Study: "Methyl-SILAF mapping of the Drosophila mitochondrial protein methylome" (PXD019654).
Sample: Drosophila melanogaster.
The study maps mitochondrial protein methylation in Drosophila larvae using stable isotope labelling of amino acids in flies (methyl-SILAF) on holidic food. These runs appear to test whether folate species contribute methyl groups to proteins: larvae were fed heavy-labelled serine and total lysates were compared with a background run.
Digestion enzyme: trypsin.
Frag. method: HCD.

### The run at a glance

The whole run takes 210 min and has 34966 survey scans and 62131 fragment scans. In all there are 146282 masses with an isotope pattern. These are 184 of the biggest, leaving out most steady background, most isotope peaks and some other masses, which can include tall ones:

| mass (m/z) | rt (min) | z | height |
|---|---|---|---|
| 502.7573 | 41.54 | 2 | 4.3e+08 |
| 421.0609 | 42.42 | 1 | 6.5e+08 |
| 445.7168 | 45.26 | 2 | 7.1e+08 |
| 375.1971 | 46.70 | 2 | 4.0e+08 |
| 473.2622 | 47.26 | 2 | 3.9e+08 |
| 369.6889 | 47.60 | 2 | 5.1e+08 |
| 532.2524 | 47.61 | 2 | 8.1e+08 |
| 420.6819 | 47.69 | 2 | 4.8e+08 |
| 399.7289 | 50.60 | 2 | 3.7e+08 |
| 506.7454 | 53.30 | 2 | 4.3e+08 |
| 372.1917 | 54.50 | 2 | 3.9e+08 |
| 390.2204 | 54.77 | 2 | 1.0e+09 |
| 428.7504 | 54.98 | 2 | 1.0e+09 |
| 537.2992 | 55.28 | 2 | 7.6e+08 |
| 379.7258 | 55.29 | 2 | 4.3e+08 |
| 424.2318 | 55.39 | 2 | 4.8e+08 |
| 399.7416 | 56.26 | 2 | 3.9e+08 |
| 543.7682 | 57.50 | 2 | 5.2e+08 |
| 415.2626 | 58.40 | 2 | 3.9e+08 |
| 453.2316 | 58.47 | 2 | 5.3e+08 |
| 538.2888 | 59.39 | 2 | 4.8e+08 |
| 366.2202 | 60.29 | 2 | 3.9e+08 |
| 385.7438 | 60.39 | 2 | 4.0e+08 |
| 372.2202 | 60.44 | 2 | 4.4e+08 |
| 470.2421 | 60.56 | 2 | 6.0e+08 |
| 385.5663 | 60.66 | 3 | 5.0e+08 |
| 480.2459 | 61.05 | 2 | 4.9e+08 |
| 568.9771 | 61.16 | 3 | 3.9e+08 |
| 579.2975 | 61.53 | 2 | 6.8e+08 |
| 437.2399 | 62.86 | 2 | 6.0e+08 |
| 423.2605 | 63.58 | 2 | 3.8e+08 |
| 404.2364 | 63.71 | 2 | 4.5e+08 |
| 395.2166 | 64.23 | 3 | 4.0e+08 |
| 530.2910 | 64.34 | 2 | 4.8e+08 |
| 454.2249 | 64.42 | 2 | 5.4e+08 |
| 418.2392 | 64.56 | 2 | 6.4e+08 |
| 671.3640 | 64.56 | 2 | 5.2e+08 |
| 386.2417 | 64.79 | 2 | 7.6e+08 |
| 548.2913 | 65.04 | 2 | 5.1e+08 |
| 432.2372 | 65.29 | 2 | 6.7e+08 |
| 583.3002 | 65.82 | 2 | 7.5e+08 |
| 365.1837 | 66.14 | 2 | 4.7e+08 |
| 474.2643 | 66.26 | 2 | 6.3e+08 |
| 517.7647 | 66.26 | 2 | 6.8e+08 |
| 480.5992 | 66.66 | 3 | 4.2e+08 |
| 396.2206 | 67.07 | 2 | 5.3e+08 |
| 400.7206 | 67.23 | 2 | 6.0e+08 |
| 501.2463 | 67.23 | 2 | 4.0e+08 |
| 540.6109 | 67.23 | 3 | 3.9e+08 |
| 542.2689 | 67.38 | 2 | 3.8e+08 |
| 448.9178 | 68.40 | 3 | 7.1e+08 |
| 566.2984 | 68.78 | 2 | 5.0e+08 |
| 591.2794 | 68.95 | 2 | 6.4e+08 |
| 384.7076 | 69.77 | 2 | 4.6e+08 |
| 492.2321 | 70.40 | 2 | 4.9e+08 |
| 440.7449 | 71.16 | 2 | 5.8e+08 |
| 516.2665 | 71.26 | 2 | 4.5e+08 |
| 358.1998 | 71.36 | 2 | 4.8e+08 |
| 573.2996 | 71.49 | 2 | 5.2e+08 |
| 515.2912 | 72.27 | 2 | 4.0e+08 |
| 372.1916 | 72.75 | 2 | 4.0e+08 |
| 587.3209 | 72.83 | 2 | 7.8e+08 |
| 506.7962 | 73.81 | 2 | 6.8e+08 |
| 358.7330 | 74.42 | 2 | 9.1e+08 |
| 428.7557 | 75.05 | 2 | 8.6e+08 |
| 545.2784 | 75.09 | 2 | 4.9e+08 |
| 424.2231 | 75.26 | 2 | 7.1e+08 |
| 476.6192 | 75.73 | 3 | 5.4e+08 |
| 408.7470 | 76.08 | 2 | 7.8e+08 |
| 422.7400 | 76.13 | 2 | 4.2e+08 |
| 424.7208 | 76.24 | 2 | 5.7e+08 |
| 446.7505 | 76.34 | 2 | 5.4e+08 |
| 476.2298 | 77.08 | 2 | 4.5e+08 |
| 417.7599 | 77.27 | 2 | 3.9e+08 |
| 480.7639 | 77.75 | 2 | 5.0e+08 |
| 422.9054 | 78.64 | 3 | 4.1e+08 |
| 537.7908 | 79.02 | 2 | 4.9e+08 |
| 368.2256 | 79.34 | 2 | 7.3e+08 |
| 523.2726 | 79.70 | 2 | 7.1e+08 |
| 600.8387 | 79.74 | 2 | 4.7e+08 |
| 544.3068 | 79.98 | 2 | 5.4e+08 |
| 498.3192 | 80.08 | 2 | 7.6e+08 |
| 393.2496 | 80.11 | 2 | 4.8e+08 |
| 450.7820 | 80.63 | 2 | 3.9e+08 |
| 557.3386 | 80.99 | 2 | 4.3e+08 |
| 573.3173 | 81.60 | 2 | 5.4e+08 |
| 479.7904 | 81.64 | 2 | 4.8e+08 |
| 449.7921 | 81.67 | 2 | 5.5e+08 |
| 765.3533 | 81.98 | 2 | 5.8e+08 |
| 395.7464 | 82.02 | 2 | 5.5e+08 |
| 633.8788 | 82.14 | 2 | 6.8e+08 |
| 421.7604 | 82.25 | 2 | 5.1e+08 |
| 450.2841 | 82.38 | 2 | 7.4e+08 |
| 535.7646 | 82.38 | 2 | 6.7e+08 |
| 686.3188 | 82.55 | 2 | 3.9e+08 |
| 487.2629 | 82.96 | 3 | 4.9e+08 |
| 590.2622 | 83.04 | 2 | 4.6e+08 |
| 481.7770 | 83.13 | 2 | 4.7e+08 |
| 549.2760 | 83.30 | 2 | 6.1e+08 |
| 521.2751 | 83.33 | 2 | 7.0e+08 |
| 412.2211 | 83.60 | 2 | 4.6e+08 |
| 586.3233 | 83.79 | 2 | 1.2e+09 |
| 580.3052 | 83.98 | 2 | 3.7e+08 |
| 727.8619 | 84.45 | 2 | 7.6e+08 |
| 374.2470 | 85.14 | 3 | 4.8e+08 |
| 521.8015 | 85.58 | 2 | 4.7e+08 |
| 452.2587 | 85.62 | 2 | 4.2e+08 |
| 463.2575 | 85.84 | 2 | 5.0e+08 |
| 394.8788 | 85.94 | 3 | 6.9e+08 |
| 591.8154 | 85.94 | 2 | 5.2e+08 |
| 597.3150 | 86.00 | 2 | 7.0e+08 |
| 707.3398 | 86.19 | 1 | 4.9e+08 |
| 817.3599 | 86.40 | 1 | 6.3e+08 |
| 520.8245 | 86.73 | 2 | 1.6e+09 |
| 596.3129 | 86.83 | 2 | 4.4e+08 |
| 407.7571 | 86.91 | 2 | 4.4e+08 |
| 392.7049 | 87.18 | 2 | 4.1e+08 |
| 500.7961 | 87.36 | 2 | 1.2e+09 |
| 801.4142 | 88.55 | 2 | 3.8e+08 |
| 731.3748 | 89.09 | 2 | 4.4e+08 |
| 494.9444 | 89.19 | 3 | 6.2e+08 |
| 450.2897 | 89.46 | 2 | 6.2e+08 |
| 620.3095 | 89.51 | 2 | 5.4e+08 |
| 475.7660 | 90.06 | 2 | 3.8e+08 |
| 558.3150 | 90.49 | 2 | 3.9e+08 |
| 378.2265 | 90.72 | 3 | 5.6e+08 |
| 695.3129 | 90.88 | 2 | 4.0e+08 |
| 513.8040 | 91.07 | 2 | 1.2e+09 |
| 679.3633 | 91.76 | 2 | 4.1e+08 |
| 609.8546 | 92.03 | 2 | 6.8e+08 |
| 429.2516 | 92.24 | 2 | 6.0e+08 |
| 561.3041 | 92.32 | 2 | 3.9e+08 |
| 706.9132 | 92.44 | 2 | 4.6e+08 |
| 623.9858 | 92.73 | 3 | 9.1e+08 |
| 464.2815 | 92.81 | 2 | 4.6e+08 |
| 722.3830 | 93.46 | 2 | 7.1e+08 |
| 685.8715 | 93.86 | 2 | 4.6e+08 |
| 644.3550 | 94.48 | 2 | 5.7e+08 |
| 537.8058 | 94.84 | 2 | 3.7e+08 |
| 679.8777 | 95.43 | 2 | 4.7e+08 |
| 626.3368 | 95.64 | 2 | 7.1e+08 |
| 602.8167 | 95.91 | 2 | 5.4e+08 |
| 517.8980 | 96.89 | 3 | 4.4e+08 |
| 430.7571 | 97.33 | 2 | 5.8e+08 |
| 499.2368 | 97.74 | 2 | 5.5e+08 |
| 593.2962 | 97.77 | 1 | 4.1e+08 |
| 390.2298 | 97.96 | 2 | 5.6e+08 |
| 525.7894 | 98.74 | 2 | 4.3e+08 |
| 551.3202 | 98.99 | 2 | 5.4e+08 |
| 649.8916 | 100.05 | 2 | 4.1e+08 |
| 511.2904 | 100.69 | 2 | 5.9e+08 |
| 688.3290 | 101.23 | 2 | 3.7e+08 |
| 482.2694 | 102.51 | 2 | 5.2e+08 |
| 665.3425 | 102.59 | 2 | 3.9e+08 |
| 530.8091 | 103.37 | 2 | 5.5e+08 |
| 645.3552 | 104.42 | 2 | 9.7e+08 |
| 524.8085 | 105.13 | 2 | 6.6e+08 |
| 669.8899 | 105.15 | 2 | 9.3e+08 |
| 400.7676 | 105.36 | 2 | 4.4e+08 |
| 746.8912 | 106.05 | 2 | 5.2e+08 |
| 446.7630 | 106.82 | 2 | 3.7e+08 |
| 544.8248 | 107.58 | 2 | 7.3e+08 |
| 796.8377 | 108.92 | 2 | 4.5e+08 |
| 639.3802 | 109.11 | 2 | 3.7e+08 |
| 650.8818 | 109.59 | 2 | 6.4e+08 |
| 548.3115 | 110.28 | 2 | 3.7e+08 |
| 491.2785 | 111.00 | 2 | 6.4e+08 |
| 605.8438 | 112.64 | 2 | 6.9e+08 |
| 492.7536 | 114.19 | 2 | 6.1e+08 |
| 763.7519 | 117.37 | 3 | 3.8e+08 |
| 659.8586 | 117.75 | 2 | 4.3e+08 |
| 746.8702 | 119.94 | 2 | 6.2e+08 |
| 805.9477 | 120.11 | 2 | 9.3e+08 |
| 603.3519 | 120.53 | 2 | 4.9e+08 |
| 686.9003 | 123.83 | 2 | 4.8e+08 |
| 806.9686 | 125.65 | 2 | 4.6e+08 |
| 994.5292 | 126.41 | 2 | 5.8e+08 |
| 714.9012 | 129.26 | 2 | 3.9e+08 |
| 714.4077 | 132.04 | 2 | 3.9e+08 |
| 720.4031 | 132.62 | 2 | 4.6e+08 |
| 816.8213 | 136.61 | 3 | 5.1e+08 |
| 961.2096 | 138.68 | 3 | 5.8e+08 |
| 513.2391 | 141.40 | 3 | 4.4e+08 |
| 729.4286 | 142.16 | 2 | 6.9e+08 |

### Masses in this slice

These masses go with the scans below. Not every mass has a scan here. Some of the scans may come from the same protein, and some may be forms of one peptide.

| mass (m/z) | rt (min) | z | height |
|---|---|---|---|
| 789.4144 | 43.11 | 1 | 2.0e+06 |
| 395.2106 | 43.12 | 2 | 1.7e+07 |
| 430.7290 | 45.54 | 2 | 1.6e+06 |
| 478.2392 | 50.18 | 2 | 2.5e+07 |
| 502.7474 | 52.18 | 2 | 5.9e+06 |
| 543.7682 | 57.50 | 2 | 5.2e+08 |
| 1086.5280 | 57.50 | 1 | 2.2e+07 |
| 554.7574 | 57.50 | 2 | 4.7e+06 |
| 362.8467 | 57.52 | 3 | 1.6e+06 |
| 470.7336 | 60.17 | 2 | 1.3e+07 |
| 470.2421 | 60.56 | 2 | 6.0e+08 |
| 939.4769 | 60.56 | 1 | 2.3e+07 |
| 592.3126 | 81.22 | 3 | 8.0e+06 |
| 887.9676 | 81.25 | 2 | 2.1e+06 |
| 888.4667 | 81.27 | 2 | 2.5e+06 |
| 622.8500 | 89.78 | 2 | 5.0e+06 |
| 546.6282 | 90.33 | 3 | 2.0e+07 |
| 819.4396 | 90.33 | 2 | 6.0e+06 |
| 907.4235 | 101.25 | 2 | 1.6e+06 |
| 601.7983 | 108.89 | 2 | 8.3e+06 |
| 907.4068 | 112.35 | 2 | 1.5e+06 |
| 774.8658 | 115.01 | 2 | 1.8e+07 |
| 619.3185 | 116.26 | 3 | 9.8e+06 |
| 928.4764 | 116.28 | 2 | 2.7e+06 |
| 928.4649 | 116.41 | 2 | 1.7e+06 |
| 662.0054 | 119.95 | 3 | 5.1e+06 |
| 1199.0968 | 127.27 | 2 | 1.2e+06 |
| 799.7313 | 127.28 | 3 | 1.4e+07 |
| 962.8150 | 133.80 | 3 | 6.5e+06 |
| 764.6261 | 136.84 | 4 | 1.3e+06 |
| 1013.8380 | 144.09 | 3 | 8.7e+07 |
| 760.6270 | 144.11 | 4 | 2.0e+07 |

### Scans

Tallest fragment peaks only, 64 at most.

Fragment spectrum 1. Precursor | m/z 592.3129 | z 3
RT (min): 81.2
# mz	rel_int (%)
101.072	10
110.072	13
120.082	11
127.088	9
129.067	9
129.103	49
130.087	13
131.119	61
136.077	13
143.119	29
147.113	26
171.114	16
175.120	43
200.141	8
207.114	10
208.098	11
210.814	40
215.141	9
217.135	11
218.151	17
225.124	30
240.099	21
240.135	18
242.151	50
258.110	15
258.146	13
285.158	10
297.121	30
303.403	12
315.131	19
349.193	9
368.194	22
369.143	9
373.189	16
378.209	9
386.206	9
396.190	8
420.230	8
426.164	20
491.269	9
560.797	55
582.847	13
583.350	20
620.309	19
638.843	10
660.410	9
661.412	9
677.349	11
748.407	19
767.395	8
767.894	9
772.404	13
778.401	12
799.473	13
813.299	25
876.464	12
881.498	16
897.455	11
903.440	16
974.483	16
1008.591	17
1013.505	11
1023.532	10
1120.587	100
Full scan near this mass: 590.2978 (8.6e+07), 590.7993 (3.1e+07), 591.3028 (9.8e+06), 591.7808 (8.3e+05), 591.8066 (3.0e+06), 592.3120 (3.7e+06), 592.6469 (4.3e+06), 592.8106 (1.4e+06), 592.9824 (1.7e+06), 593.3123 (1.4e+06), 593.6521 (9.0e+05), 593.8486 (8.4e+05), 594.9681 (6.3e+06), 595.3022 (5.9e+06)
ID: LQEQGVPFQKEAAMAK (99%)
Assignments: {"immonium Q": 101.072, "immonium F": 120.082, "y1-18": 129.103, "y1-17": 130.087, "y1": 147.113, "y2-18": 200.141, "y2": 218.151, "b2-17": 225.124, "b2": 242.151, "internal QGV": 285.158, "internal EQG-18": 297.121, "internal EQG": 315.131, "y3": 349.193, "internal QKE-18": 368.194, "internal PFQ": 373.189, "internal QKE": 386.206, "y4": 420.230, "y5": 491.269, "y10^2+": 560.797, "y6": 620.309, "y12^2+": 638.843, "y7": 748.407, "y14^2+": 767.395, "y14^2+ iso1": 767.894, "y8": 876.464, "y9": 1023.532, "y10": 1120.587}

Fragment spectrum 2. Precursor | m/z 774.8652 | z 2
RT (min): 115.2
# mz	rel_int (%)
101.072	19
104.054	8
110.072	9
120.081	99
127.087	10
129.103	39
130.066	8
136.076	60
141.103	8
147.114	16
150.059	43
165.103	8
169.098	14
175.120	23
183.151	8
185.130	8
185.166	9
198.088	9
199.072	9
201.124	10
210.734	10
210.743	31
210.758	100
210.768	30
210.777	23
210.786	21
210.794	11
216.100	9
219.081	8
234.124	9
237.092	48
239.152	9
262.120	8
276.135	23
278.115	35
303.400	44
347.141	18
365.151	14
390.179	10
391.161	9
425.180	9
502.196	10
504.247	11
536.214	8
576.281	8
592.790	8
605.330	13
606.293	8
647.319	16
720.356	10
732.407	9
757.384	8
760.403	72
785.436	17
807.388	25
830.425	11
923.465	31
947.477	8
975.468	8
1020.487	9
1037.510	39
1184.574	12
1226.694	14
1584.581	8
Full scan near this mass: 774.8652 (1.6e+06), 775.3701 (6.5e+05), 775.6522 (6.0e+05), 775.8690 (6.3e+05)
ID: KQFGDAIYNFQSM (99%)
Assignments: {"immonium Q": 101.072, "immonium M": 104.054, "immonium F": 120.081, "immonium Y": 136.076, "y1": 150.059, "y2-18": 219.081, "y2": 237.092, "b2-18": 239.152, "y3-18": 347.141, "y3": 365.151, "internal NFQ": 390.179, "internal FGDA": 391.161, "internal YNF": 425.180, "b5": 576.281, "b10^2+": 592.790, "b6": 647.319, "a7": 732.407, "b7": 760.403, "b8": 923.465, "b9-17": 1020.487, "b9": 1037.510, "b10": 1184.574}

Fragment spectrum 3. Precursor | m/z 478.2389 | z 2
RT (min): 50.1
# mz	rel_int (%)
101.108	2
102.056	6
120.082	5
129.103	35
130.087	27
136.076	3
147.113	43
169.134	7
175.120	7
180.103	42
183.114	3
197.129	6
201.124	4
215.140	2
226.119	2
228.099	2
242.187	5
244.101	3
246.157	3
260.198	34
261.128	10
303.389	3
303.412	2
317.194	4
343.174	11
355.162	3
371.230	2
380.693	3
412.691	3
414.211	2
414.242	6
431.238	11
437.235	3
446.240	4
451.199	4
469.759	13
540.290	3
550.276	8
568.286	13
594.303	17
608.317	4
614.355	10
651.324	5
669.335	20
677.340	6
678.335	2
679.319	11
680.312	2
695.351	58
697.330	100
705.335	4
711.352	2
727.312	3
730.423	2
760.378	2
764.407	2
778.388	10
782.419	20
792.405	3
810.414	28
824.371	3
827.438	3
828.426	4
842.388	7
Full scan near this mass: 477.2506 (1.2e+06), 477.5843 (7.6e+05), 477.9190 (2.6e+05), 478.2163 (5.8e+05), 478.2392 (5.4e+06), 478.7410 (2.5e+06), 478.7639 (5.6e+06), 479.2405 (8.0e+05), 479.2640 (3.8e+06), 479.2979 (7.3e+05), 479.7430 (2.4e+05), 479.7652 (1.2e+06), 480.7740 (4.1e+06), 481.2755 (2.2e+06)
ID: LM[Oxidation]TYNAAR (99%)
Assignments: {"immonium Y": 136.076, "y1": 175.120, "b2-64": 197.129, "y2": 246.157, "b2": 261.128, "y3": 317.194, "y7-18^2+": 412.691, "y4-17": 414.211, "y4": 431.238, "precursor-64^2+": 446.240, "y5": 594.303, "y6-18": 677.340, "y6": 695.351, "y7-64": 778.388, "y7-18": 824.371, "y7": 842.388}

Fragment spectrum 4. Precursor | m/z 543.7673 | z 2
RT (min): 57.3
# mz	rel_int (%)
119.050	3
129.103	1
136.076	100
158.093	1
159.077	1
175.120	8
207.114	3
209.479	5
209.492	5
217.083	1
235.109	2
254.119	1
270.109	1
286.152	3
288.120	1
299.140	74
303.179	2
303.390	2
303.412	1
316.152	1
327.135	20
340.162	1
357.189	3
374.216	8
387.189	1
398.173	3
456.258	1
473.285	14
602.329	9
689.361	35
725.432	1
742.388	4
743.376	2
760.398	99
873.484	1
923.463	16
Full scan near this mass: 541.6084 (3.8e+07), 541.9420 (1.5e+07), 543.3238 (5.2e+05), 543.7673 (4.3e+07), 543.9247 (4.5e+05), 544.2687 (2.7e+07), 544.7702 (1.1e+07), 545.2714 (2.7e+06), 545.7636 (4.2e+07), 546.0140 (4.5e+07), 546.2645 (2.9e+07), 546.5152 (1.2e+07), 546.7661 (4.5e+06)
ID: YYASEVAQR (99%)
Assignments: {"immonium Y": 136.076, "y1-17": 158.093, "internal AS": 159.077, "y1": 175.120, "internal YA-28": 207.114, "internal SE": 217.083, "internal YA": 235.109, "internal ASE-18": 270.109, "y2-17": 286.152, "internal ASE": 288.120, "a2": 299.140, "y2": 303.179, "internal SEV": 316.152, "b2": 327.135, "y3-17": 357.189, "y3": 374.216, "internal ASEV": 387.189, "b3": 398.173, "y4-17": 456.258, "y4": 473.285, "y5": 602.329, "y6": 689.361, "y7-18": 742.388, "y7-17": 743.376, "y7": 760.398, "y8": 923.463}

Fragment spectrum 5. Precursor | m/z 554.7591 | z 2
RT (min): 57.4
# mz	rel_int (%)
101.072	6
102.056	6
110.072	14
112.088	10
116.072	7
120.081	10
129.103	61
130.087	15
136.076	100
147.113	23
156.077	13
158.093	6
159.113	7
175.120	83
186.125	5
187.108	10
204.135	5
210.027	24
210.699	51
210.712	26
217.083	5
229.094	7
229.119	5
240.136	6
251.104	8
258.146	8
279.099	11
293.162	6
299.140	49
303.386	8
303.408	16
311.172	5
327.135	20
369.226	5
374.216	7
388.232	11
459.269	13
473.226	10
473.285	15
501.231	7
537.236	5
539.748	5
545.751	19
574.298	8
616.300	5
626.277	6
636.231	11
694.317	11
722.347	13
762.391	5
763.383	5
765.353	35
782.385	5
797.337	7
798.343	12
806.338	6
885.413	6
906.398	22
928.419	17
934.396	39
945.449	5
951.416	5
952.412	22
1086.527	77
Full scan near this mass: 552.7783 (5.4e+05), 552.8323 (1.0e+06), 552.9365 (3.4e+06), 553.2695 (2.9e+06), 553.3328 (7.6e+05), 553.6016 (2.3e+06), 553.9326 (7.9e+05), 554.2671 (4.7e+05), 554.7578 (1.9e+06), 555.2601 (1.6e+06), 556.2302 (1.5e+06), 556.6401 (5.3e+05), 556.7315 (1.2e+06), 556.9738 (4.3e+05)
Compared with scan 4, the neutral mass is about 21.98 Da heavier. Recurring here: scan 4's b2, y1, y3 and y4. Moved by the same mass: scan 4's y7 to 782.385, y8 to 945.449.
ID: YYASEVAQR + a sodium ion in place of a proton (+21.982 Da) (site open) (90%)
Assignments: {"immonium Q": 101.072, "immonium R-17": 112.088, "immonium Y": 136.076, "y1-17": 158.093, "y1": 175.120, "internal E[Cation:Na]V": 251.104, "a2": 299.140, "b2": 327.135, "y3": 374.216, "y8^2+": 473.226, "y4": 473.285, "precursor-18^2+": 545.751, "b5": 636.231, "y6-17": 694.317, "y7-17": 765.353, "y7": 782.385, "b7": 806.338, "a8": 906.398, "y8-17": 928.419, "b8": 934.396, "y8": 945.449}

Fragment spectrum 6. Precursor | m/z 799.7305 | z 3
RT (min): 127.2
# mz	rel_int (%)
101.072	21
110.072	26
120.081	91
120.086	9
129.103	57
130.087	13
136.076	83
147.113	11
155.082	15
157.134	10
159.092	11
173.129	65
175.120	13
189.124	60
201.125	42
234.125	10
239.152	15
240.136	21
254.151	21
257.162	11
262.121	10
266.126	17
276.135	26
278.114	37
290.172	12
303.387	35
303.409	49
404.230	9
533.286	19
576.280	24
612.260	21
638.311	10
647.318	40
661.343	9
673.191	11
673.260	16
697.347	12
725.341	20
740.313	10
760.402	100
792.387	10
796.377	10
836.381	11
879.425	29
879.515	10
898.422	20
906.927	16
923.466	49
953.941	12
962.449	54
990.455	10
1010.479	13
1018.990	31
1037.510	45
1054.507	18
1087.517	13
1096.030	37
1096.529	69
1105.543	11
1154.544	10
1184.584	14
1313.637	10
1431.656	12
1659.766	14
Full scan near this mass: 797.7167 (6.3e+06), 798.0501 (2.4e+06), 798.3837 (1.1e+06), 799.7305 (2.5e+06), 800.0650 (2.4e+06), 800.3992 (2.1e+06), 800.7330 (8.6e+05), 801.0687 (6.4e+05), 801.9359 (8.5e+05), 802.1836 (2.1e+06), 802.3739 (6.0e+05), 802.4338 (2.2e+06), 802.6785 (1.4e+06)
Compared with scan 2, this peptide measures about 848.45 Da heavier. The peaks in common include that scan's b5, b6, b7, b8, b9 and b10.
ID: KQFGDAIYNFQSMQHQIATVA (99%)
Assignments: {"immonium Q": 101.072, "immonium H": 110.072, "immonium F": 120.081, "immonium Y": 136.076, "internal TV-28": 173.129, "y2": 189.124, "internal TV": 201.125, "internal NF-28": 234.125, "b2-18": 239.152, "b2-17": 240.136, "b2": 257.162, "internal NF": 262.121, "internal QH": 266.126, "internal QF": 276.135, "internal YN": 278.114, "y3": 290.172, "b3": 404.230, "b5": 576.280, "b6": 647.318, "b7": 760.402, "b15^2+": 898.422, "b8": 923.466, "b16-17^2+": 953.941, "b16^2+": 962.449, "b17-17^2+": 1010.479, "b17^2+": 1018.990, "b9": 1037.510, "b18^2+": 1054.507, "b19-18^2+": 1096.030, "b19-17^2+": 1096.529, "b10": 1184.584}

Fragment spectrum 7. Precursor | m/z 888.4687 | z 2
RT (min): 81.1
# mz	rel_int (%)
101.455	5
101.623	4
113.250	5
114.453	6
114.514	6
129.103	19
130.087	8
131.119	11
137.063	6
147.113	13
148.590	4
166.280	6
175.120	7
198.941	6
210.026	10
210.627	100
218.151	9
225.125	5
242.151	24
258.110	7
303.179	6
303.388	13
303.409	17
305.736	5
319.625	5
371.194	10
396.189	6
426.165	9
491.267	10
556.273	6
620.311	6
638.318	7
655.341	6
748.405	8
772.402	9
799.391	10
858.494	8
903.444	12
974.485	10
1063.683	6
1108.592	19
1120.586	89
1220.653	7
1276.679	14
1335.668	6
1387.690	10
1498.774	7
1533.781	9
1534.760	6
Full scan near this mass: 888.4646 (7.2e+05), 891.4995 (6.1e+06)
ID: LQEQGVPFQKEAAMAK as its M+1 isotope (99%)
Assignments: {"y1-18": 129.103, "y1-17": 130.087, "y1": 147.113, "y2": 218.151, "b2-17": 225.125, "b2": 242.151, "b3": 371.194, "y5": 491.267, "b5": 556.273, "y6": 620.311, "b6-17": 638.318, "b6": 655.341, "y7": 748.405, "y10": 1120.586, "y12": 1276.679, "y14": 1533.781}

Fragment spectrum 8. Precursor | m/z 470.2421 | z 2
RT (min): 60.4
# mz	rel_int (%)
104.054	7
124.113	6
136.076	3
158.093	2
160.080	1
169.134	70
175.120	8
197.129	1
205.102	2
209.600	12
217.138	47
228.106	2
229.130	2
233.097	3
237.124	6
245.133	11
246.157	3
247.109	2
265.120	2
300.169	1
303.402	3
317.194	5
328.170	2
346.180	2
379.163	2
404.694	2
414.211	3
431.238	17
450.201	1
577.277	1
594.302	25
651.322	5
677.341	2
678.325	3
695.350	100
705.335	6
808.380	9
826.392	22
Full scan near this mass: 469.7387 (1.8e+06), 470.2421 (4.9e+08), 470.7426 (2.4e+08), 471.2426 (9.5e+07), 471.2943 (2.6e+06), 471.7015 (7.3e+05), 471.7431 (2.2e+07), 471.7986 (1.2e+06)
Compared with scan 3, the neutral mass is about 15.99 Da lighter. Shared peaks include scan 3's y1, y2, y3, y4, y5 and y6. Moved by the same mass: scan 3's b2 to 245.133, y7 to 826.392.
ID: LMTYNAAR (99%)
Assignments: {"immonium M": 104.054, "immonium Y": 136.076, "y1-17": 158.093, "y1": 175.120, "internal MT-28": 205.102, "a2": 217.138, "y2-17": 229.130, "internal MT": 233.097, "internal TY-28": 237.124, "b2": 245.133, "y2": 246.157, "internal TY-18": 247.109, "internal TY": 265.120, "y3-17": 300.169, "y3": 317.194, "b3-18": 328.170, "b3": 346.180, "internal TYN": 379.163, "y7-18^2+": 404.694, "y4-17": 414.211, "y4": 431.238, "internal TYNA": 450.201, "y5-17": 577.277, "y5": 594.302, "y6-18": 677.341, "y6-17": 678.325, "y6": 695.350, "y7-18": 808.380, "y7": 826.392}

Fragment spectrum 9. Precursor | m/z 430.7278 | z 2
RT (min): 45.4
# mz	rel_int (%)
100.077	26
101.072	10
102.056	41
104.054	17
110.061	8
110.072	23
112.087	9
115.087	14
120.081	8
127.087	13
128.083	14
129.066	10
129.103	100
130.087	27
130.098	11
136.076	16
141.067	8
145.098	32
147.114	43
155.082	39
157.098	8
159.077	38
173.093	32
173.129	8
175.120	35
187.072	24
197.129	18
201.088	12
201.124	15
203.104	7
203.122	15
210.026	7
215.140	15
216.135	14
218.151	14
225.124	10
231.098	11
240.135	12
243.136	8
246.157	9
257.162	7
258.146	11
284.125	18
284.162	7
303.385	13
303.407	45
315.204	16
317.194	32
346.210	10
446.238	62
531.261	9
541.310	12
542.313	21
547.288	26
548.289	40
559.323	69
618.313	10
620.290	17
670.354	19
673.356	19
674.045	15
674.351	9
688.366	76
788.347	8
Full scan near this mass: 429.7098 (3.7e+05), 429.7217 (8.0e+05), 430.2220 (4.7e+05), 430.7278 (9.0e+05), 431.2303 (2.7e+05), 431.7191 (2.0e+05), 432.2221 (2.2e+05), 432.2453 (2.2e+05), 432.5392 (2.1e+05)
ID: ATEIEAAR (99%)
Assignments: {"immonium E": 102.056, "immonium R-17": 112.087, "a2": 145.098, "b2-18": 155.082, "b2": 173.093, "y1": 175.120, "y2": 246.157, "b3-18": 284.125, "y3": 317.194, "y4": 446.238, "y5-18": 541.310, "y5": 559.323, "y6-18": 670.354, "y6": 688.366}

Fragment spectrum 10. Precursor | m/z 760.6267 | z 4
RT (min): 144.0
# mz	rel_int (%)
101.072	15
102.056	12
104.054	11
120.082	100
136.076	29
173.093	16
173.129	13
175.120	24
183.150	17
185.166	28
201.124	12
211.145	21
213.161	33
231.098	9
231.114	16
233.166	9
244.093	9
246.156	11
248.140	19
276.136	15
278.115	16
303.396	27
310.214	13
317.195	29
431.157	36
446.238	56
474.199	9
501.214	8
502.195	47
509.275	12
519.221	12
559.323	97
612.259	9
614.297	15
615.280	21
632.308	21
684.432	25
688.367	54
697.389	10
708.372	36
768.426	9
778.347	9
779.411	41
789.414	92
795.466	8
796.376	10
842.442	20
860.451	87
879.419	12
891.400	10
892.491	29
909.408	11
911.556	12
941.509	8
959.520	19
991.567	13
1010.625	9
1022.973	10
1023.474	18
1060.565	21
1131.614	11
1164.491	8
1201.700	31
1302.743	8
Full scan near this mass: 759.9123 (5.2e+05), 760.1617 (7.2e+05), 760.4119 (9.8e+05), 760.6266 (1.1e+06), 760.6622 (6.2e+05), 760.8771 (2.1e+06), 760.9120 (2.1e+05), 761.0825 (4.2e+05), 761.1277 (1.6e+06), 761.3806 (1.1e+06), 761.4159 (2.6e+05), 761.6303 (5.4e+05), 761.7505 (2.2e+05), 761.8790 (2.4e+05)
Against scan 9, this peptide measures about 2179.04 Da heavier. The peaks in common include that scan's y1, y2, y3, y4, y5 and y6.
ID: QFGDAIYNFQSMQHQIATVATEIEAAR (99%)
Assignments: {"a1": 101.072, "immonium E": 102.056, "immonium M": 104.054, "immonium F": 120.082, "immonium Y": 136.076, "internal AT": 173.093, "internal TV-28": 173.129, "y1": 175.120, "internal TV": 201.124, "internal TE": 231.098, "internal GDA": 244.093, "y2": 246.156, "a2": 248.140, "b2": 276.136, "internal YN": 278.115, "y3": 317.195, "b4-17": 431.157, "y4": 446.238, "b5-18": 501.214, "b5-17": 502.195, "b5": 519.221, "y5": 559.323, "b6-18": 614.297, "b6-17": 615.280, "b6": 632.308, "y6": 688.367, "b7-17": 778.347, "y7": 789.414, "y8-18": 842.442, "y8": 860.451, "b8-18": 891.400, "b8": 909.408, "y9-18": 941.509, "y9": 959.520, "y10": 1060.565, "y11": 1131.614}
Apparently also in the isolation window: VLVAENAAFNGFTAESLTPLVLAAQSQFK, 4+, precursor 759.91. Ions: b2 213.161, y4 509.275, b7 697.389, y6 708.372, b8 768.426, y7 779.411, y8 892.491, y9 991.567, y11 1201.700, y12 1302.743

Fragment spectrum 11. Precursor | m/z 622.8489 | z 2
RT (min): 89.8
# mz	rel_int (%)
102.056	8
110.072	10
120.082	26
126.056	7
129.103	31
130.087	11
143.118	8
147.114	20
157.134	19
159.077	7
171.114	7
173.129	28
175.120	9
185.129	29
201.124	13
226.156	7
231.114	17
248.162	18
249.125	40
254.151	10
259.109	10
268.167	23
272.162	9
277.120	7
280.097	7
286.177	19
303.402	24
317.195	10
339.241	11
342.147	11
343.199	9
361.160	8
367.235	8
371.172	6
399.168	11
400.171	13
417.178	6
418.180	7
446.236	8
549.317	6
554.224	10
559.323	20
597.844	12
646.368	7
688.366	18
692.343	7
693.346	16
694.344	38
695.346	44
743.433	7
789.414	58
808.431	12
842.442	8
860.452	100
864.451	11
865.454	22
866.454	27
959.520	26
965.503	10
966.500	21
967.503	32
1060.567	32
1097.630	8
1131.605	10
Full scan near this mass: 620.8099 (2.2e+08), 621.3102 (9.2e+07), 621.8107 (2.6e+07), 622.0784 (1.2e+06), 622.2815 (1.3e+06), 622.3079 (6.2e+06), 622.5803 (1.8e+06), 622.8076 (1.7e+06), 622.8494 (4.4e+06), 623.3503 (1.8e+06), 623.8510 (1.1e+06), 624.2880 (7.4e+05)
Compared with scan 9, this peptide measures about 384.24 Da heavier. Recurring here: scan 9's y1, y3, y4, y5 and y6.
ID: IATVATEIEAAR (99%)
Assignments: {"immonium E": 102.056, "a2": 157.134, "y1": 175.120, "b2": 185.129, "internal ATV-18": 254.151, "b3-18": 268.167, "internal ATV": 272.162, "b3": 286.177, "y3": 317.195, "internal ATVA": 343.199, "b4-18": 367.235, "y4": 446.236, "y5": 559.323, "y6": 688.366, "y7": 789.414, "y8-18": 842.442, "y8": 860.452, "y9": 959.520, "y10": 1060.567, "y11": 1131.605}

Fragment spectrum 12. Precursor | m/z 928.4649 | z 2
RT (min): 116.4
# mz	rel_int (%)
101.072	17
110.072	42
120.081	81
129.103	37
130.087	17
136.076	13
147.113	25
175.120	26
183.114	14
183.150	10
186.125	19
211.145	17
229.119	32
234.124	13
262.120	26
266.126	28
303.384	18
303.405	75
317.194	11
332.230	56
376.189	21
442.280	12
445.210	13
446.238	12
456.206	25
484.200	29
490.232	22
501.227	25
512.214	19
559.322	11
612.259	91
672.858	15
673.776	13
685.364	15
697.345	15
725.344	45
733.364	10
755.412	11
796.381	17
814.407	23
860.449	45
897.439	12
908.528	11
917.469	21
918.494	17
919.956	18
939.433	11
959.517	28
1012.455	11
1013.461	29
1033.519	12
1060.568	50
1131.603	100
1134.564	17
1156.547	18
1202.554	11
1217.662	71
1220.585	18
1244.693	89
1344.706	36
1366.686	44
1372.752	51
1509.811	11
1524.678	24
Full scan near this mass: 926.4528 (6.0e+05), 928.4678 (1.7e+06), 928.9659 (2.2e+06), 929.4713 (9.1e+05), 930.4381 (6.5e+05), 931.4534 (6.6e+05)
Relative to scan 11, this peptide measures about 611.23 Da heavier. Shared peaks include that scan's y1, y3, y4, y5, y8, y9, y10 and y11.
ID: SMQHQIATVATEIEAAR (90%)
Assignments: {"immonium Q": 101.072, "immonium H": 110.072, "y1": 175.120, "internal QH": 266.126, "y3": 317.194, "y4": 446.238, "a4": 456.206, "b4": 484.200, "y5": 559.322, "b5": 612.259, "b13-17^2+": 697.345, "b6": 725.344, "y14^2+": 755.412, "b7": 796.381, "y8": 860.449, "precursor-17^2+": 919.956, "y9": 959.517, "y10": 1060.568, "y11": 1131.603, "y12": 1244.693, "y13": 1372.752, "y14": 1509.811}

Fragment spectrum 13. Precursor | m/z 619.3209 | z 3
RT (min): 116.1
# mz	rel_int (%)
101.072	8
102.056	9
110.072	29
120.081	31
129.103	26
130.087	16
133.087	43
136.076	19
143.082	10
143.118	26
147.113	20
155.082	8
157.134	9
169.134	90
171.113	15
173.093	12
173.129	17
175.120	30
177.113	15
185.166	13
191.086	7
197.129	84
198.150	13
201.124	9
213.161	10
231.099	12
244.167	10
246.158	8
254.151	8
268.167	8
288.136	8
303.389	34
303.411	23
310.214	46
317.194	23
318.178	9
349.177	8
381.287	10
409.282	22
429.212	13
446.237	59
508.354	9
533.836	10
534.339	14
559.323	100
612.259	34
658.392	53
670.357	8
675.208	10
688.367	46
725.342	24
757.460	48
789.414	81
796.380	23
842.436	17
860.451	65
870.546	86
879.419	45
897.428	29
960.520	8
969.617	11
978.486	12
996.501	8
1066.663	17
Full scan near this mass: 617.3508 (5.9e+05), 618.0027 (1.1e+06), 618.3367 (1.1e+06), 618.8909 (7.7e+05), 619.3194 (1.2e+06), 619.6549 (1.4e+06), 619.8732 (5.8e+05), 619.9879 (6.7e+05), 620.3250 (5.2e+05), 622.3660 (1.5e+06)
Same neutral mass as scan 12, in a different charge state and at about the same time. Recurring here: scan 12's b5, b6, b7, y1, y3, y4, y5 and y8.
ID: SMQHQIATVATEIEAAR (99%)
Assignments: {"immonium Q": 101.072, "immonium E": 102.056, "immonium H": 110.072, "internal AA": 143.082, "internal VA-28": 143.118, "internal AT-18": 155.082, "internal VA": 171.113, "internal AT": 173.093, "internal TV-28": 173.129, "y1": 175.120, "a2": 191.086, "internal TV": 201.124, "internal TE": 231.099, "y2": 246.158, "y3": 317.194, "y4-17": 429.212, "y4": 446.237, "y5": 559.323, "b5": 612.259, "y6-18": 670.357, "y6": 688.367, "b6": 725.342, "y7": 789.414, "b7": 796.380, "y8-18": 842.436, "y8": 860.451, "b8-18": 879.419, "b8": 897.428, "b9-18": 978.486, "b9": 996.501}

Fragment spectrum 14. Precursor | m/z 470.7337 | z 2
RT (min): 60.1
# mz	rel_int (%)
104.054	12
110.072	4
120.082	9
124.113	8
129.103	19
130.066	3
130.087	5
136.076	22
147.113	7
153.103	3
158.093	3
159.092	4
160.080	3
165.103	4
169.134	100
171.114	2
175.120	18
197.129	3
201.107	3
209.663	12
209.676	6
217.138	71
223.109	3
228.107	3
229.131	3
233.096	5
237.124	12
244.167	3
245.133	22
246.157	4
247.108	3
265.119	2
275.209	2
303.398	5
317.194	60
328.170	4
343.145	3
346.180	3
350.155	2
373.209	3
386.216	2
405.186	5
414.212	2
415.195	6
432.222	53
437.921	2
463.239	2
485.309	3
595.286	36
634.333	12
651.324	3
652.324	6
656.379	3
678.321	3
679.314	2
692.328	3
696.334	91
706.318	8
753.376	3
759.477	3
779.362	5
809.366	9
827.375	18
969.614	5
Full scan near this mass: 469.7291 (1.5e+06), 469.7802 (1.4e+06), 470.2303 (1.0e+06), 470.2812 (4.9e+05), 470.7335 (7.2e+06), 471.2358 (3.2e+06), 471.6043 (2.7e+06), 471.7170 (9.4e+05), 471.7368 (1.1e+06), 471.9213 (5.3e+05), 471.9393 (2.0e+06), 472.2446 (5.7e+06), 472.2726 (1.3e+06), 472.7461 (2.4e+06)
Relative to scan 8, the neutral mass is about 0.98 Da heavier. Recurring here: that scan's b2, b3, y1, y2 and y3. Shifted by that mass: scan 8's y4 to 432.222, y5 to 595.286, y6 to 696.334, y7 to 827.375.
ID: LMTYN[Deamidated]AAR (99%)
Assignments: {"immonium M": 104.054, "immonium Y": 136.076, "y1-17": 158.093, "y1": 175.120, "a2": 217.138, "y2-17": 229.131, "internal MT": 233.096, "internal TY-28": 237.124, "b2": 245.133, "y2": 246.157, "internal TY-18": 247.108, "internal TY": 265.119, "y3": 317.194, "b3-18": 328.170, "b3": 346.180, "y7-18^2+": 405.186, "y4-18": 414.212, "y4-17": 415.195, "y4": 432.222, "y5": 595.286, "y6-18": 678.321, "y6-17": 679.314, "y6": 696.334, "y7-18": 809.366, "y7": 827.375}

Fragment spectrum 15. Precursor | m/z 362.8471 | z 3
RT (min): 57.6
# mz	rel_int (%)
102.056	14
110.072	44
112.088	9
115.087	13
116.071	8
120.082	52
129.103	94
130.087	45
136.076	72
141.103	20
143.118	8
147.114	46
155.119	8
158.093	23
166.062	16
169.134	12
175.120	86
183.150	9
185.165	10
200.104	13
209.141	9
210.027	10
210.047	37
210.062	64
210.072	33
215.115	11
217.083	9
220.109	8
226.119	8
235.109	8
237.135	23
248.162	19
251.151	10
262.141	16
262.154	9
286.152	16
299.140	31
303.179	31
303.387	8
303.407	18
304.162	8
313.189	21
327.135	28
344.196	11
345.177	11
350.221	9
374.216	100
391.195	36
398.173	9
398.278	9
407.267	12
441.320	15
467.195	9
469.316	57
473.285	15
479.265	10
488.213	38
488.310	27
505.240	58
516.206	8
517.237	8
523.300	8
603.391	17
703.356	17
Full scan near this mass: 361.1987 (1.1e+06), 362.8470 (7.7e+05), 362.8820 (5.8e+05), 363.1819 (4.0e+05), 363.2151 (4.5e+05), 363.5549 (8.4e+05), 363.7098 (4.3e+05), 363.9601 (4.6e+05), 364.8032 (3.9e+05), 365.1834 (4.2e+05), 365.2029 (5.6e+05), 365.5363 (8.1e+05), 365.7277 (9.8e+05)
Same neutral mass as scan 4, in a different charge state and at about the same time. Shared peaks include that scan's b2, b3, y1, y2, y3 and y4.
ID: YYASEVAQR (99%)
Assignments: {"immonium E": 102.056, "immonium R-17": 112.088, "immonium Y": 136.076, "y1-17": 158.093, "y1": 175.120, "y2-17": 286.152, "a2": 299.140, "y2": 303.179, "b2": 327.135, "y3": 374.216, "b3": 398.173, "b4-18": 467.195, "y4": 473.285}

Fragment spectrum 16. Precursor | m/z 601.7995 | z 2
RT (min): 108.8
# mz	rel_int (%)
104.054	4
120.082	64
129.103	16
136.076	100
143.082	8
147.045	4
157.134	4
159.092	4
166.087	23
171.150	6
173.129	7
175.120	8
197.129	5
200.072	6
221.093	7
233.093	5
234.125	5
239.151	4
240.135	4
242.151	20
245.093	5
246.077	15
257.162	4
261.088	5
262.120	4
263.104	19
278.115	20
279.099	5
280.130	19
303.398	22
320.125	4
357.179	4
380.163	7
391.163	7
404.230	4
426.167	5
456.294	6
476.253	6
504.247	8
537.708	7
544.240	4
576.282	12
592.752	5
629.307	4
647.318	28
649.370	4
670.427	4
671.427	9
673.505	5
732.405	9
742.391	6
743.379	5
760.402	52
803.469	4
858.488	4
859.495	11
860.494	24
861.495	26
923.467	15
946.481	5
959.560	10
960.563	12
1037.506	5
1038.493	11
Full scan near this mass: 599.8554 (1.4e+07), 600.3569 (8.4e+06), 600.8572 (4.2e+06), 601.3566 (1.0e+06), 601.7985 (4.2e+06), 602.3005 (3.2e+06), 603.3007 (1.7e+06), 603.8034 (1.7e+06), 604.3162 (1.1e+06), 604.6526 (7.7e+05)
Against scan 2, the neutral mass is about 346.13 Da lighter. Recurring here: scan 2's b5, b6, b7, b8 and b9.
ID: KQFGDAIYNF (99%)
Assignments: {"immonium F": 120.082, "immonium Y": 136.076, "y1": 166.087, "b2-18": 239.151, "b2-17": 240.135, "b2": 257.162, "y2-18": 262.120, "y2-17": 263.104, "internal YN": 278.115, "y2": 280.130, "internal FGD": 320.125, "internal GDAI": 357.179, "internal FGDA": 391.163, "b3": 404.230, "y3-17": 426.167, "b5": 576.282, "b6-18": 629.307, "b6": 647.318, "a7": 732.405, "b7-18": 742.391, "b7-17": 743.379, "b7": 760.402, "b8": 923.467, "b9": 1037.506}

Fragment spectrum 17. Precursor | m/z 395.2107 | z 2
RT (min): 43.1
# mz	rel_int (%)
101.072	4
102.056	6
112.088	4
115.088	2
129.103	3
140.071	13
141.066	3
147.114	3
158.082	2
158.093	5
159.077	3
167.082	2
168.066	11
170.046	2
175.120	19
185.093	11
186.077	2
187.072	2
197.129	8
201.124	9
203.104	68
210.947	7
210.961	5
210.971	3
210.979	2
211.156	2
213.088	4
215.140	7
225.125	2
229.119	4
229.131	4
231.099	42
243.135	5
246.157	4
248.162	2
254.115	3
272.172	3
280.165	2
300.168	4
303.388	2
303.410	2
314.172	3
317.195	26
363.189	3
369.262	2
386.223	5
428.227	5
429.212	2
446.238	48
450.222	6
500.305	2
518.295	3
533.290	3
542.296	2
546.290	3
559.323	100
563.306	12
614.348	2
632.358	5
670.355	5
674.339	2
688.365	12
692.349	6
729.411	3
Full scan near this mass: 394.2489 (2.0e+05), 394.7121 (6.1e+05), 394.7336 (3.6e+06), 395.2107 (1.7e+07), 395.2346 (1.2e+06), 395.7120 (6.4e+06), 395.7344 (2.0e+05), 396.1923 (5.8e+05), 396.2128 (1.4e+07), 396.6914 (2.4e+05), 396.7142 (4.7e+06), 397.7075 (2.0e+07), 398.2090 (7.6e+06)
Relative to scan 9, this peptide measures about 71.03 Da lighter. Recurring here: scan 9's y1, y2, y3, y4, y5 and y6.
ID: TEIEAAR (99%)
Assignments: {"immonium E": 102.056, "immonium R-17": 112.088, "y1-17": 158.093, "y1": 175.120, "a2": 203.104, "b2-18": 213.088, "internal EI-28": 215.140, "internal EI-18": 225.125, "y2-17": 229.131, "b2": 231.099, "internal EI": 243.135, "y2": 246.157, "y5^2+": 280.165, "y3-17": 300.168, "internal IEA": 314.172, "y3": 317.195, "y4-18": 428.227, "y4-17": 429.212, "y4": 446.238, "y5-17": 542.296, "y5": 559.323, "y6-18": 670.355, "y6": 688.365}

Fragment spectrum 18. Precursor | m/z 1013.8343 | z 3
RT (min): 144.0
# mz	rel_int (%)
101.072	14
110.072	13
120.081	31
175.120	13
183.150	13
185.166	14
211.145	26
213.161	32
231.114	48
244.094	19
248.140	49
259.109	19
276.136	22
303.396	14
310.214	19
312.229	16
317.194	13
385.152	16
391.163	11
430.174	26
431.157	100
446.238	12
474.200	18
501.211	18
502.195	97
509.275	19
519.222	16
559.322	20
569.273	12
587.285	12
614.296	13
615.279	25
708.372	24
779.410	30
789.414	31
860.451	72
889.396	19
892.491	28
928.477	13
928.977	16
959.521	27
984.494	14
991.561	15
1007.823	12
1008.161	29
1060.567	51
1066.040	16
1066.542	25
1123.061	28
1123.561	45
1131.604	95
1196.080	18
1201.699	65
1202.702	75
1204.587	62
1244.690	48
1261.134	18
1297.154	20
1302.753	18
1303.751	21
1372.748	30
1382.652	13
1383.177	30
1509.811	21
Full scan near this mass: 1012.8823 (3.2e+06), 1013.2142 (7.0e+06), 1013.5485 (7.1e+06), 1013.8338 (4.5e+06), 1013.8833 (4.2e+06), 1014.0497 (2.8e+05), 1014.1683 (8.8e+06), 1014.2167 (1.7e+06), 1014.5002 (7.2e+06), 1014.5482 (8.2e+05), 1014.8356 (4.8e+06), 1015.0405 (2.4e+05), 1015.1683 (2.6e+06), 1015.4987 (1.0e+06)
Same neutral mass as scan 10, at another charge and at about the same time. Recurring here: that scan's y3, y4, y5, y7, y8, y9, y10 and y11.
ID: QFGDAIYNFQSMQHQIATVATEIEAAR (98%)
Assignments: {"a1": 101.072, "immonium H": 110.072, "immonium F": 120.081, "y1": 175.120, "internal GDA": 244.094, "a2": 248.140, "b2-17": 259.109, "b2": 276.136, "y3": 317.194, "internal FGDA": 391.163, "b4-18": 430.174, "b4-17": 431.157, "y4": 446.238, "b5-18": 501.211, "b5-17": 502.195, "b5": 519.222, "y5": 559.322, "b6-18": 614.296, "b6-17": 615.279, "y7": 789.414, "y8": 860.451, "b15-18^2+": 889.396, "y17^2+": 928.477, "y17^2+ iso1": 928.977, "y9": 959.521, "precursor-18^3+": 1007.823, "precursor-17^3+": 1008.161, "y10": 1060.567, "y19^2+": 1066.040, "y19^2+ iso1": 1066.542, "y20^2+": 1123.061, "y20^2+ iso1": 1123.561, "y11": 1131.604, "y21-17^2+": 1196.080, "y21^2+": 1204.587, "y12": 1244.690, "y22^2+": 1261.134, "y13": 1372.748, "y14": 1509.811}
Apparently also in the isolation window: VLVAENAAFNGFTAESLTPLVLAAQSQFK, 3+, precursor 1012.88. Ions: b2 213.161, b3 312.229, y4 509.275, y6 708.372, y7 779.410, y8 892.491, y9 991.561, y11 1201.699, y12 1302.753

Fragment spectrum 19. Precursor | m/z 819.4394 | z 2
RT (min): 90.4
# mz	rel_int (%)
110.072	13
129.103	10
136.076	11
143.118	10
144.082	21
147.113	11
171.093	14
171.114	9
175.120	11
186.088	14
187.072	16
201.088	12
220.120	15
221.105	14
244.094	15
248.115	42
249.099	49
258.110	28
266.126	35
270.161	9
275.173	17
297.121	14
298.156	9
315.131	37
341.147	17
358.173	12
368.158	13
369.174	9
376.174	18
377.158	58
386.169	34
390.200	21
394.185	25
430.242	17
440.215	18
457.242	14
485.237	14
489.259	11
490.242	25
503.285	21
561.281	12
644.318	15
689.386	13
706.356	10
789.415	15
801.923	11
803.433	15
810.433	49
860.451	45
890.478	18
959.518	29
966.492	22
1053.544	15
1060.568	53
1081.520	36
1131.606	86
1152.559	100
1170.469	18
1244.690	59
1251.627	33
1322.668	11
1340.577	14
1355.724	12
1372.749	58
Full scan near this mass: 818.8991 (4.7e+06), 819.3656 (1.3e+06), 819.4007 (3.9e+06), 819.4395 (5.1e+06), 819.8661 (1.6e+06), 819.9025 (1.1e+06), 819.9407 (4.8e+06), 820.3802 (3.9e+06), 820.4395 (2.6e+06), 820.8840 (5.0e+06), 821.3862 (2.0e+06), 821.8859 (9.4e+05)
Relative to scan 12, this peptide measures about 218.05 Da lighter. Recurring here: that scan's y1, y8, y9, y10, y11, y12 and y13.
ID: QHQIATVATEIEAAR (99%)
Assignments: {"immonium H": 110.072, "internal VA-28": 143.118, "internal VA": 171.114, "y1": 175.120, "internal EA": 201.088, "b2-18": 248.115, "b2-17": 249.099, "b2": 266.126, "b3-18": 376.174, "b3-17": 377.158, "b3": 394.185, "b4-18": 489.259, "b4-17": 490.242, "b5-17": 561.281, "y7": 789.415, "precursor-18^2+": 810.433, "y8": 860.451, "y9": 959.518, "y10": 1060.568, "y11": 1131.606, "y12": 1244.690, "y13-17": 1355.724, "y13": 1372.749}

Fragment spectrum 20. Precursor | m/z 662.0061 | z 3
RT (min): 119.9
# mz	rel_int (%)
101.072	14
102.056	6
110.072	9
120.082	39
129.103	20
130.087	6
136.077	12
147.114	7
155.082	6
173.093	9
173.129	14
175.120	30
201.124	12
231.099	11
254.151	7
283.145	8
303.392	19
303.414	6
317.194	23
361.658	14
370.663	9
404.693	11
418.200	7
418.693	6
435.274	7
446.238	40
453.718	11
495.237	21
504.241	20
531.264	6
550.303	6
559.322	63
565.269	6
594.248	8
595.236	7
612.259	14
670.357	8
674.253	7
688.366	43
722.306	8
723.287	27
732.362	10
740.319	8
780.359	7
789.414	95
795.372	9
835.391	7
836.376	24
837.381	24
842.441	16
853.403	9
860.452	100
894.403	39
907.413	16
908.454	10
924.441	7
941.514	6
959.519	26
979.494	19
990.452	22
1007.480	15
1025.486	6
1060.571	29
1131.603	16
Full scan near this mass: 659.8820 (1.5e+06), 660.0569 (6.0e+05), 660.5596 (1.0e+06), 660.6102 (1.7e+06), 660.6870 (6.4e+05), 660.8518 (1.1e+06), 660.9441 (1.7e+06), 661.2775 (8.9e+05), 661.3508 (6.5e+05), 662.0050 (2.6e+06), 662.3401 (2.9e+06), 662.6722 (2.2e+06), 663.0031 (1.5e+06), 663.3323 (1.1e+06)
Compared with scan 13, the neutral mass is about 128.06 Da heavier. The peaks in common include scan 13's y1, y3, y4, y5, y6, y7 and y8. Shifted by that mass: that scan's b5 to 740.319 (b6 here), b6 to 853.403 (b7 here), b7 to 924.441 (b8 here), b8 to 1025.486 (b9 here).
ID: QSMQHQIATVATEIEAAR (99%)
Assignments: {"a1": 101.072, "immonium E": 102.056, "immonium H": 110.072, "internal AT-18": 155.082, "internal AT": 173.093, "internal TV-28": 173.129, "y1": 175.120, "internal TV": 201.124, "internal TE": 231.099, "y3": 317.194, "b6-18^2+": 361.658, "b6^2+": 370.663, "b7-18^2+": 418.200, "b7-17^2+": 418.693, "y4": 446.238, "b8-18^2+": 453.718, "b9-18^2+": 504.241, "y5": 559.322, "b5-18": 594.248, "b5-17": 595.236, "b5": 612.259, "y6-18": 670.357, "y6": 688.366, "b6-18": 722.306, "b6-17": 723.287, "b6": 740.319, "y7": 789.414, "b7-18": 835.391, "b7-17": 836.376, "b7-17 iso1": 837.381, "y8-18": 842.441, "b7": 853.403, "y8": 860.452, "b8-17": 907.413, "b8": 924.441, "y9-18": 941.514, "y9": 959.519, "b9-18": 1007.480, "b9": 1025.486, "y10": 1060.571, "y11": 1131.603}

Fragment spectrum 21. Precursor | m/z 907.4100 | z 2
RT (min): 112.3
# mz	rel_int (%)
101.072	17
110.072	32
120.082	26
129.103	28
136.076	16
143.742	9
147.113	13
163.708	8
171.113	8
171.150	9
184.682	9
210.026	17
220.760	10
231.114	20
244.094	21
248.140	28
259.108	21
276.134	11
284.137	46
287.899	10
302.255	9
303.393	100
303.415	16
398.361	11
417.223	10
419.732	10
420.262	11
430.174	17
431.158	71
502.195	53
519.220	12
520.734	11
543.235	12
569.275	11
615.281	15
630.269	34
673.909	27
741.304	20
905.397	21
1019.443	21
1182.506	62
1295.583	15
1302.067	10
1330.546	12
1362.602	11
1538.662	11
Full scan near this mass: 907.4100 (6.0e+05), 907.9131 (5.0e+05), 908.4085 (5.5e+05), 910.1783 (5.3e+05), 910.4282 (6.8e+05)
Against scan 18, the neutral mass is about 1225.68 Da lighter. Recurring here: that scan's b2 and b5. Moved by the same mass: scan 18's y14 to 284.137 (y2 here).
ID: QFGDAIYNFQSMQHQ (99%)
Assignments: {"a1": 101.072, "immonium H": 110.072, "immonium F": 120.082, "immonium Y": 136.076, "internal GDA": 244.094, "a2": 248.140, "b2-17": 259.108, "b2": 276.134, "y2": 284.137, "b4-18": 430.174, "b4-17": 431.158, "b5-17": 502.195, "b5": 519.220, "y4": 543.235, "b6-17": 615.281, "y5": 630.269, "y6-17": 741.304, "y7": 905.397, "y8": 1019.443, "y9": 1182.506, "y10": 1295.583, "y13": 1538.662}

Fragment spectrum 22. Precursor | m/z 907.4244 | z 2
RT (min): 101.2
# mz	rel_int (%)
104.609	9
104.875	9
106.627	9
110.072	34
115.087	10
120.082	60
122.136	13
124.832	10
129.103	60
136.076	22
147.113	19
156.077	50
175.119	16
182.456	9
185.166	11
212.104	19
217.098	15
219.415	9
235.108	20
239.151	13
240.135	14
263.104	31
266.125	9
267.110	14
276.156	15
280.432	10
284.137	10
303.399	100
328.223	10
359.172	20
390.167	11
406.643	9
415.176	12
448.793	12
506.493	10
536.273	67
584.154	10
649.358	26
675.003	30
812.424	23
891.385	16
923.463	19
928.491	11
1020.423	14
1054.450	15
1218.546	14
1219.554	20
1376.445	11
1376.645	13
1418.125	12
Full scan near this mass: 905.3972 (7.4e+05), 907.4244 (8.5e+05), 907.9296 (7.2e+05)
ID: KQFGDAIYNFQSMQH (90%)
Assignments: {"immonium H": 110.072, "immonium F": 120.082, "immonium Y": 136.076, "y1": 156.077, "b2-18": 239.151, "b2-17": 240.135, "y2-18": 266.125, "y2-17": 267.110, "y2": 284.137, "y3": 415.176, "y7": 891.385, "b8": 923.463, "y8": 1054.450}

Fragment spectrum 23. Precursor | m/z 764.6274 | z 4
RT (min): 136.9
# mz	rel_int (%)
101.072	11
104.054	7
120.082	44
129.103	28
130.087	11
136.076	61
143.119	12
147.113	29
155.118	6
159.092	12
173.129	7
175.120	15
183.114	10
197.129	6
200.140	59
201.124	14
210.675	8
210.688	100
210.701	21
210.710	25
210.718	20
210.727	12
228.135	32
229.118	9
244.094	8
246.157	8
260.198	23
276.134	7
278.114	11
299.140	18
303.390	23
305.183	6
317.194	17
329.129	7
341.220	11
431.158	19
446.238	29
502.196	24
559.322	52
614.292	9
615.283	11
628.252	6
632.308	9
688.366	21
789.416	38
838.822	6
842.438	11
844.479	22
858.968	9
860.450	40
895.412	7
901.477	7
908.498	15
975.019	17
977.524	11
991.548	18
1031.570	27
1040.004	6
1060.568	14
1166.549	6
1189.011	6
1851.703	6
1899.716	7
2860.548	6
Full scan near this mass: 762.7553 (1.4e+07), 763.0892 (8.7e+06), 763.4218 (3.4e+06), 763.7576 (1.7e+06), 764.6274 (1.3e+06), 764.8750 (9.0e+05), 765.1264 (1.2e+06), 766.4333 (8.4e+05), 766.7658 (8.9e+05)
Against scan 18, the neutral mass is about 16.00 Da heavier. Recurring here: scan 18's b2, y1, y3, y4, y5, y7, y8 and y10.
ID: QFGDAIYNFQSM[Oxidation]QHQIATVATEIEAAR (90%)
Assignments: {"a1": 101.072, "immonium M": 104.054, "immonium F": 120.082, "immonium Y": 136.076, "y1": 175.120, "internal GDA": 244.094, "y2": 246.157, "b2": 276.134, "y3": 317.194, "b4-17": 431.158, "y4": 446.238, "b5-17": 502.196, "y5": 559.322, "b6-18": 614.292, "b6-17": 615.283, "b6": 632.308, "y6": 688.366, "y7": 789.416, "y8-18": 842.438, "y8": 860.450, "y10": 1060.568}

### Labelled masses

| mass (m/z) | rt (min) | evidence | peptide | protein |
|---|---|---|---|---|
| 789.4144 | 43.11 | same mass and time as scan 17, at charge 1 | TEIEAAR | Short/branched chain specific acyl-CoA dehydrogenase, mitochondrial (Q9VVU1) |
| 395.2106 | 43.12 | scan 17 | TEIEAAR | Short/branched chain specific acyl-CoA dehydrogenase, mitochondrial (Q9VVU1) |
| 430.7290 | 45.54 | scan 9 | ATEIEAAR | Short/branched chain specific acyl-CoA dehydrogenase, mitochondrial (Q9VVU1) |
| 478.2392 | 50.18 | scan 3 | LM[Oxidation]TYNAAR | Short/branched chain specific acyl-CoA dehydrogenase, mitochondrial (Q9VVU1) |
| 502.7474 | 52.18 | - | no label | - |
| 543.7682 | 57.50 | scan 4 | YYASEVAQR | Short/branched chain specific acyl-CoA dehydrogenase, mitochondrial (Q9VVU1) |
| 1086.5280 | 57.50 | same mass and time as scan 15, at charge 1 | YYASEVAQR | Short/branched chain specific acyl-CoA dehydrogenase, mitochondrial (Q9VVU1) |
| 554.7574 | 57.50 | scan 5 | YYASEVAQR with a sodium ion in place of a proton (+21.982 Da); the site is not settled | Short/branched chain specific acyl-CoA dehydrogenase, mitochondrial (Q9VVU1) |
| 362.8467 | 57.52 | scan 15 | YYASEVAQR | Short/branched chain specific acyl-CoA dehydrogenase, mitochondrial (Q9VVU1) |
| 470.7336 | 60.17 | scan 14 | LMTYN[Deamidated]AAR | Short/branched chain specific acyl-CoA dehydrogenase, mitochondrial (Q9VVU1) |
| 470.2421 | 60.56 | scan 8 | LMTYNAAR | Short/branched chain specific acyl-CoA dehydrogenase, mitochondrial (Q9VVU1) |
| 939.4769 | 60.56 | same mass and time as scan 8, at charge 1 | LMTYNAAR | Short/branched chain specific acyl-CoA dehydrogenase, mitochondrial (Q9VVU1) |
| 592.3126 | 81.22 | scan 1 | LQEQGVPFQKEAAMAK | Short/branched chain specific acyl-CoA dehydrogenase, mitochondrial (Q9VVU1) |
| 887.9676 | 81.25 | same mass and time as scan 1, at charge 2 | LQEQGVPFQKEAAMAK | Short/branched chain specific acyl-CoA dehydrogenase, mitochondrial (Q9VVU1) |
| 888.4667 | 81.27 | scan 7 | LQEQGVPFQKEAAMAK as its M+1 isotope | Short/branched chain specific acyl-CoA dehydrogenase, mitochondrial (Q9VVU1) |
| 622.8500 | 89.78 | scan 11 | IATVATEIEAAR | Short/branched chain specific acyl-CoA dehydrogenase, mitochondrial (Q9VVU1) |
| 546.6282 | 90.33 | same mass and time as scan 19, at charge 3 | QHQIATVATEIEAAR | Short/branched chain specific acyl-CoA dehydrogenase, mitochondrial (Q9VVU1) |
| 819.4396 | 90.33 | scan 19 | QHQIATVATEIEAAR | Short/branched chain specific acyl-CoA dehydrogenase, mitochondrial (Q9VVU1) |
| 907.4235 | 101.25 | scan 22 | KQFGDAIYNFQSMQH | Short/branched chain specific acyl-CoA dehydrogenase, mitochondrial (Q9VVU1) |
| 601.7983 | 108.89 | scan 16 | KQFGDAIYNF | Short/branched chain specific acyl-CoA dehydrogenase, mitochondrial (Q9VVU1) |
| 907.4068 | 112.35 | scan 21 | QFGDAIYNFQSMQHQ | Short/branched chain specific acyl-CoA dehydrogenase, mitochondrial (Q9VVU1) |
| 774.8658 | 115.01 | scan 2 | KQFGDAIYNFQSM | Short/branched chain specific acyl-CoA dehydrogenase, mitochondrial (Q9VVU1) |
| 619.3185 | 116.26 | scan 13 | SMQHQIATVATEIEAAR | Short/branched chain specific acyl-CoA dehydrogenase, mitochondrial (Q9VVU1) |
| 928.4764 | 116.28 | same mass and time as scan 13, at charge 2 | SMQHQIATVATEIEAAR | Short/branched chain specific acyl-CoA dehydrogenase, mitochondrial (Q9VVU1) |
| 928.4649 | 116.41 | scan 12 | SMQHQIATVATEIEAAR | Short/branched chain specific acyl-CoA dehydrogenase, mitochondrial (Q9VVU1) |
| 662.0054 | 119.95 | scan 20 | QSMQHQIATVATEIEAAR | Short/branched chain specific acyl-CoA dehydrogenase, mitochondrial (Q9VVU1) |
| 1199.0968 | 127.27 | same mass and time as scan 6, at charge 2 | KQFGDAIYNFQSMQHQIATVA | Short/branched chain specific acyl-CoA dehydrogenase, mitochondrial (Q9VVU1) |
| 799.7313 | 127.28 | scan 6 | KQFGDAIYNFQSMQHQIATVA | Short/branched chain specific acyl-CoA dehydrogenase, mitochondrial (Q9VVU1) |
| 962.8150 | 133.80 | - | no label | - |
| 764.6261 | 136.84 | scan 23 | QFGDAIYNFQSM[Oxidation]QHQIATVATEIEAAR | Short/branched chain specific acyl-CoA dehydrogenase, mitochondrial (Q9VVU1) |
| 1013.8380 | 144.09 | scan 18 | QFGDAIYNFQSMQHQIATVATEIEAAR | Short/branched chain specific acyl-CoA dehydrogenase, mitochondrial (Q9VVU1) |
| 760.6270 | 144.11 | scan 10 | QFGDAIYNFQSMQHQIATVATEIEAAR | Short/branched chain specific acyl-CoA dehydrogenase, mitochondrial (Q9VVU1) |

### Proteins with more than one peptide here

- Scans 1, 2, 3, 4, 5, 6, 7, 8, 9, 10, 11, 12, 13, 14, 15, 16, 17, 18, 19, 20, 21, 22 and 23: 15 peptides of Short/branched chain specific acyl-CoA dehydrogenase, mitochondrial (GH07925p, Q9VVU1). These scans cover residues 300-360 of its 414 residues.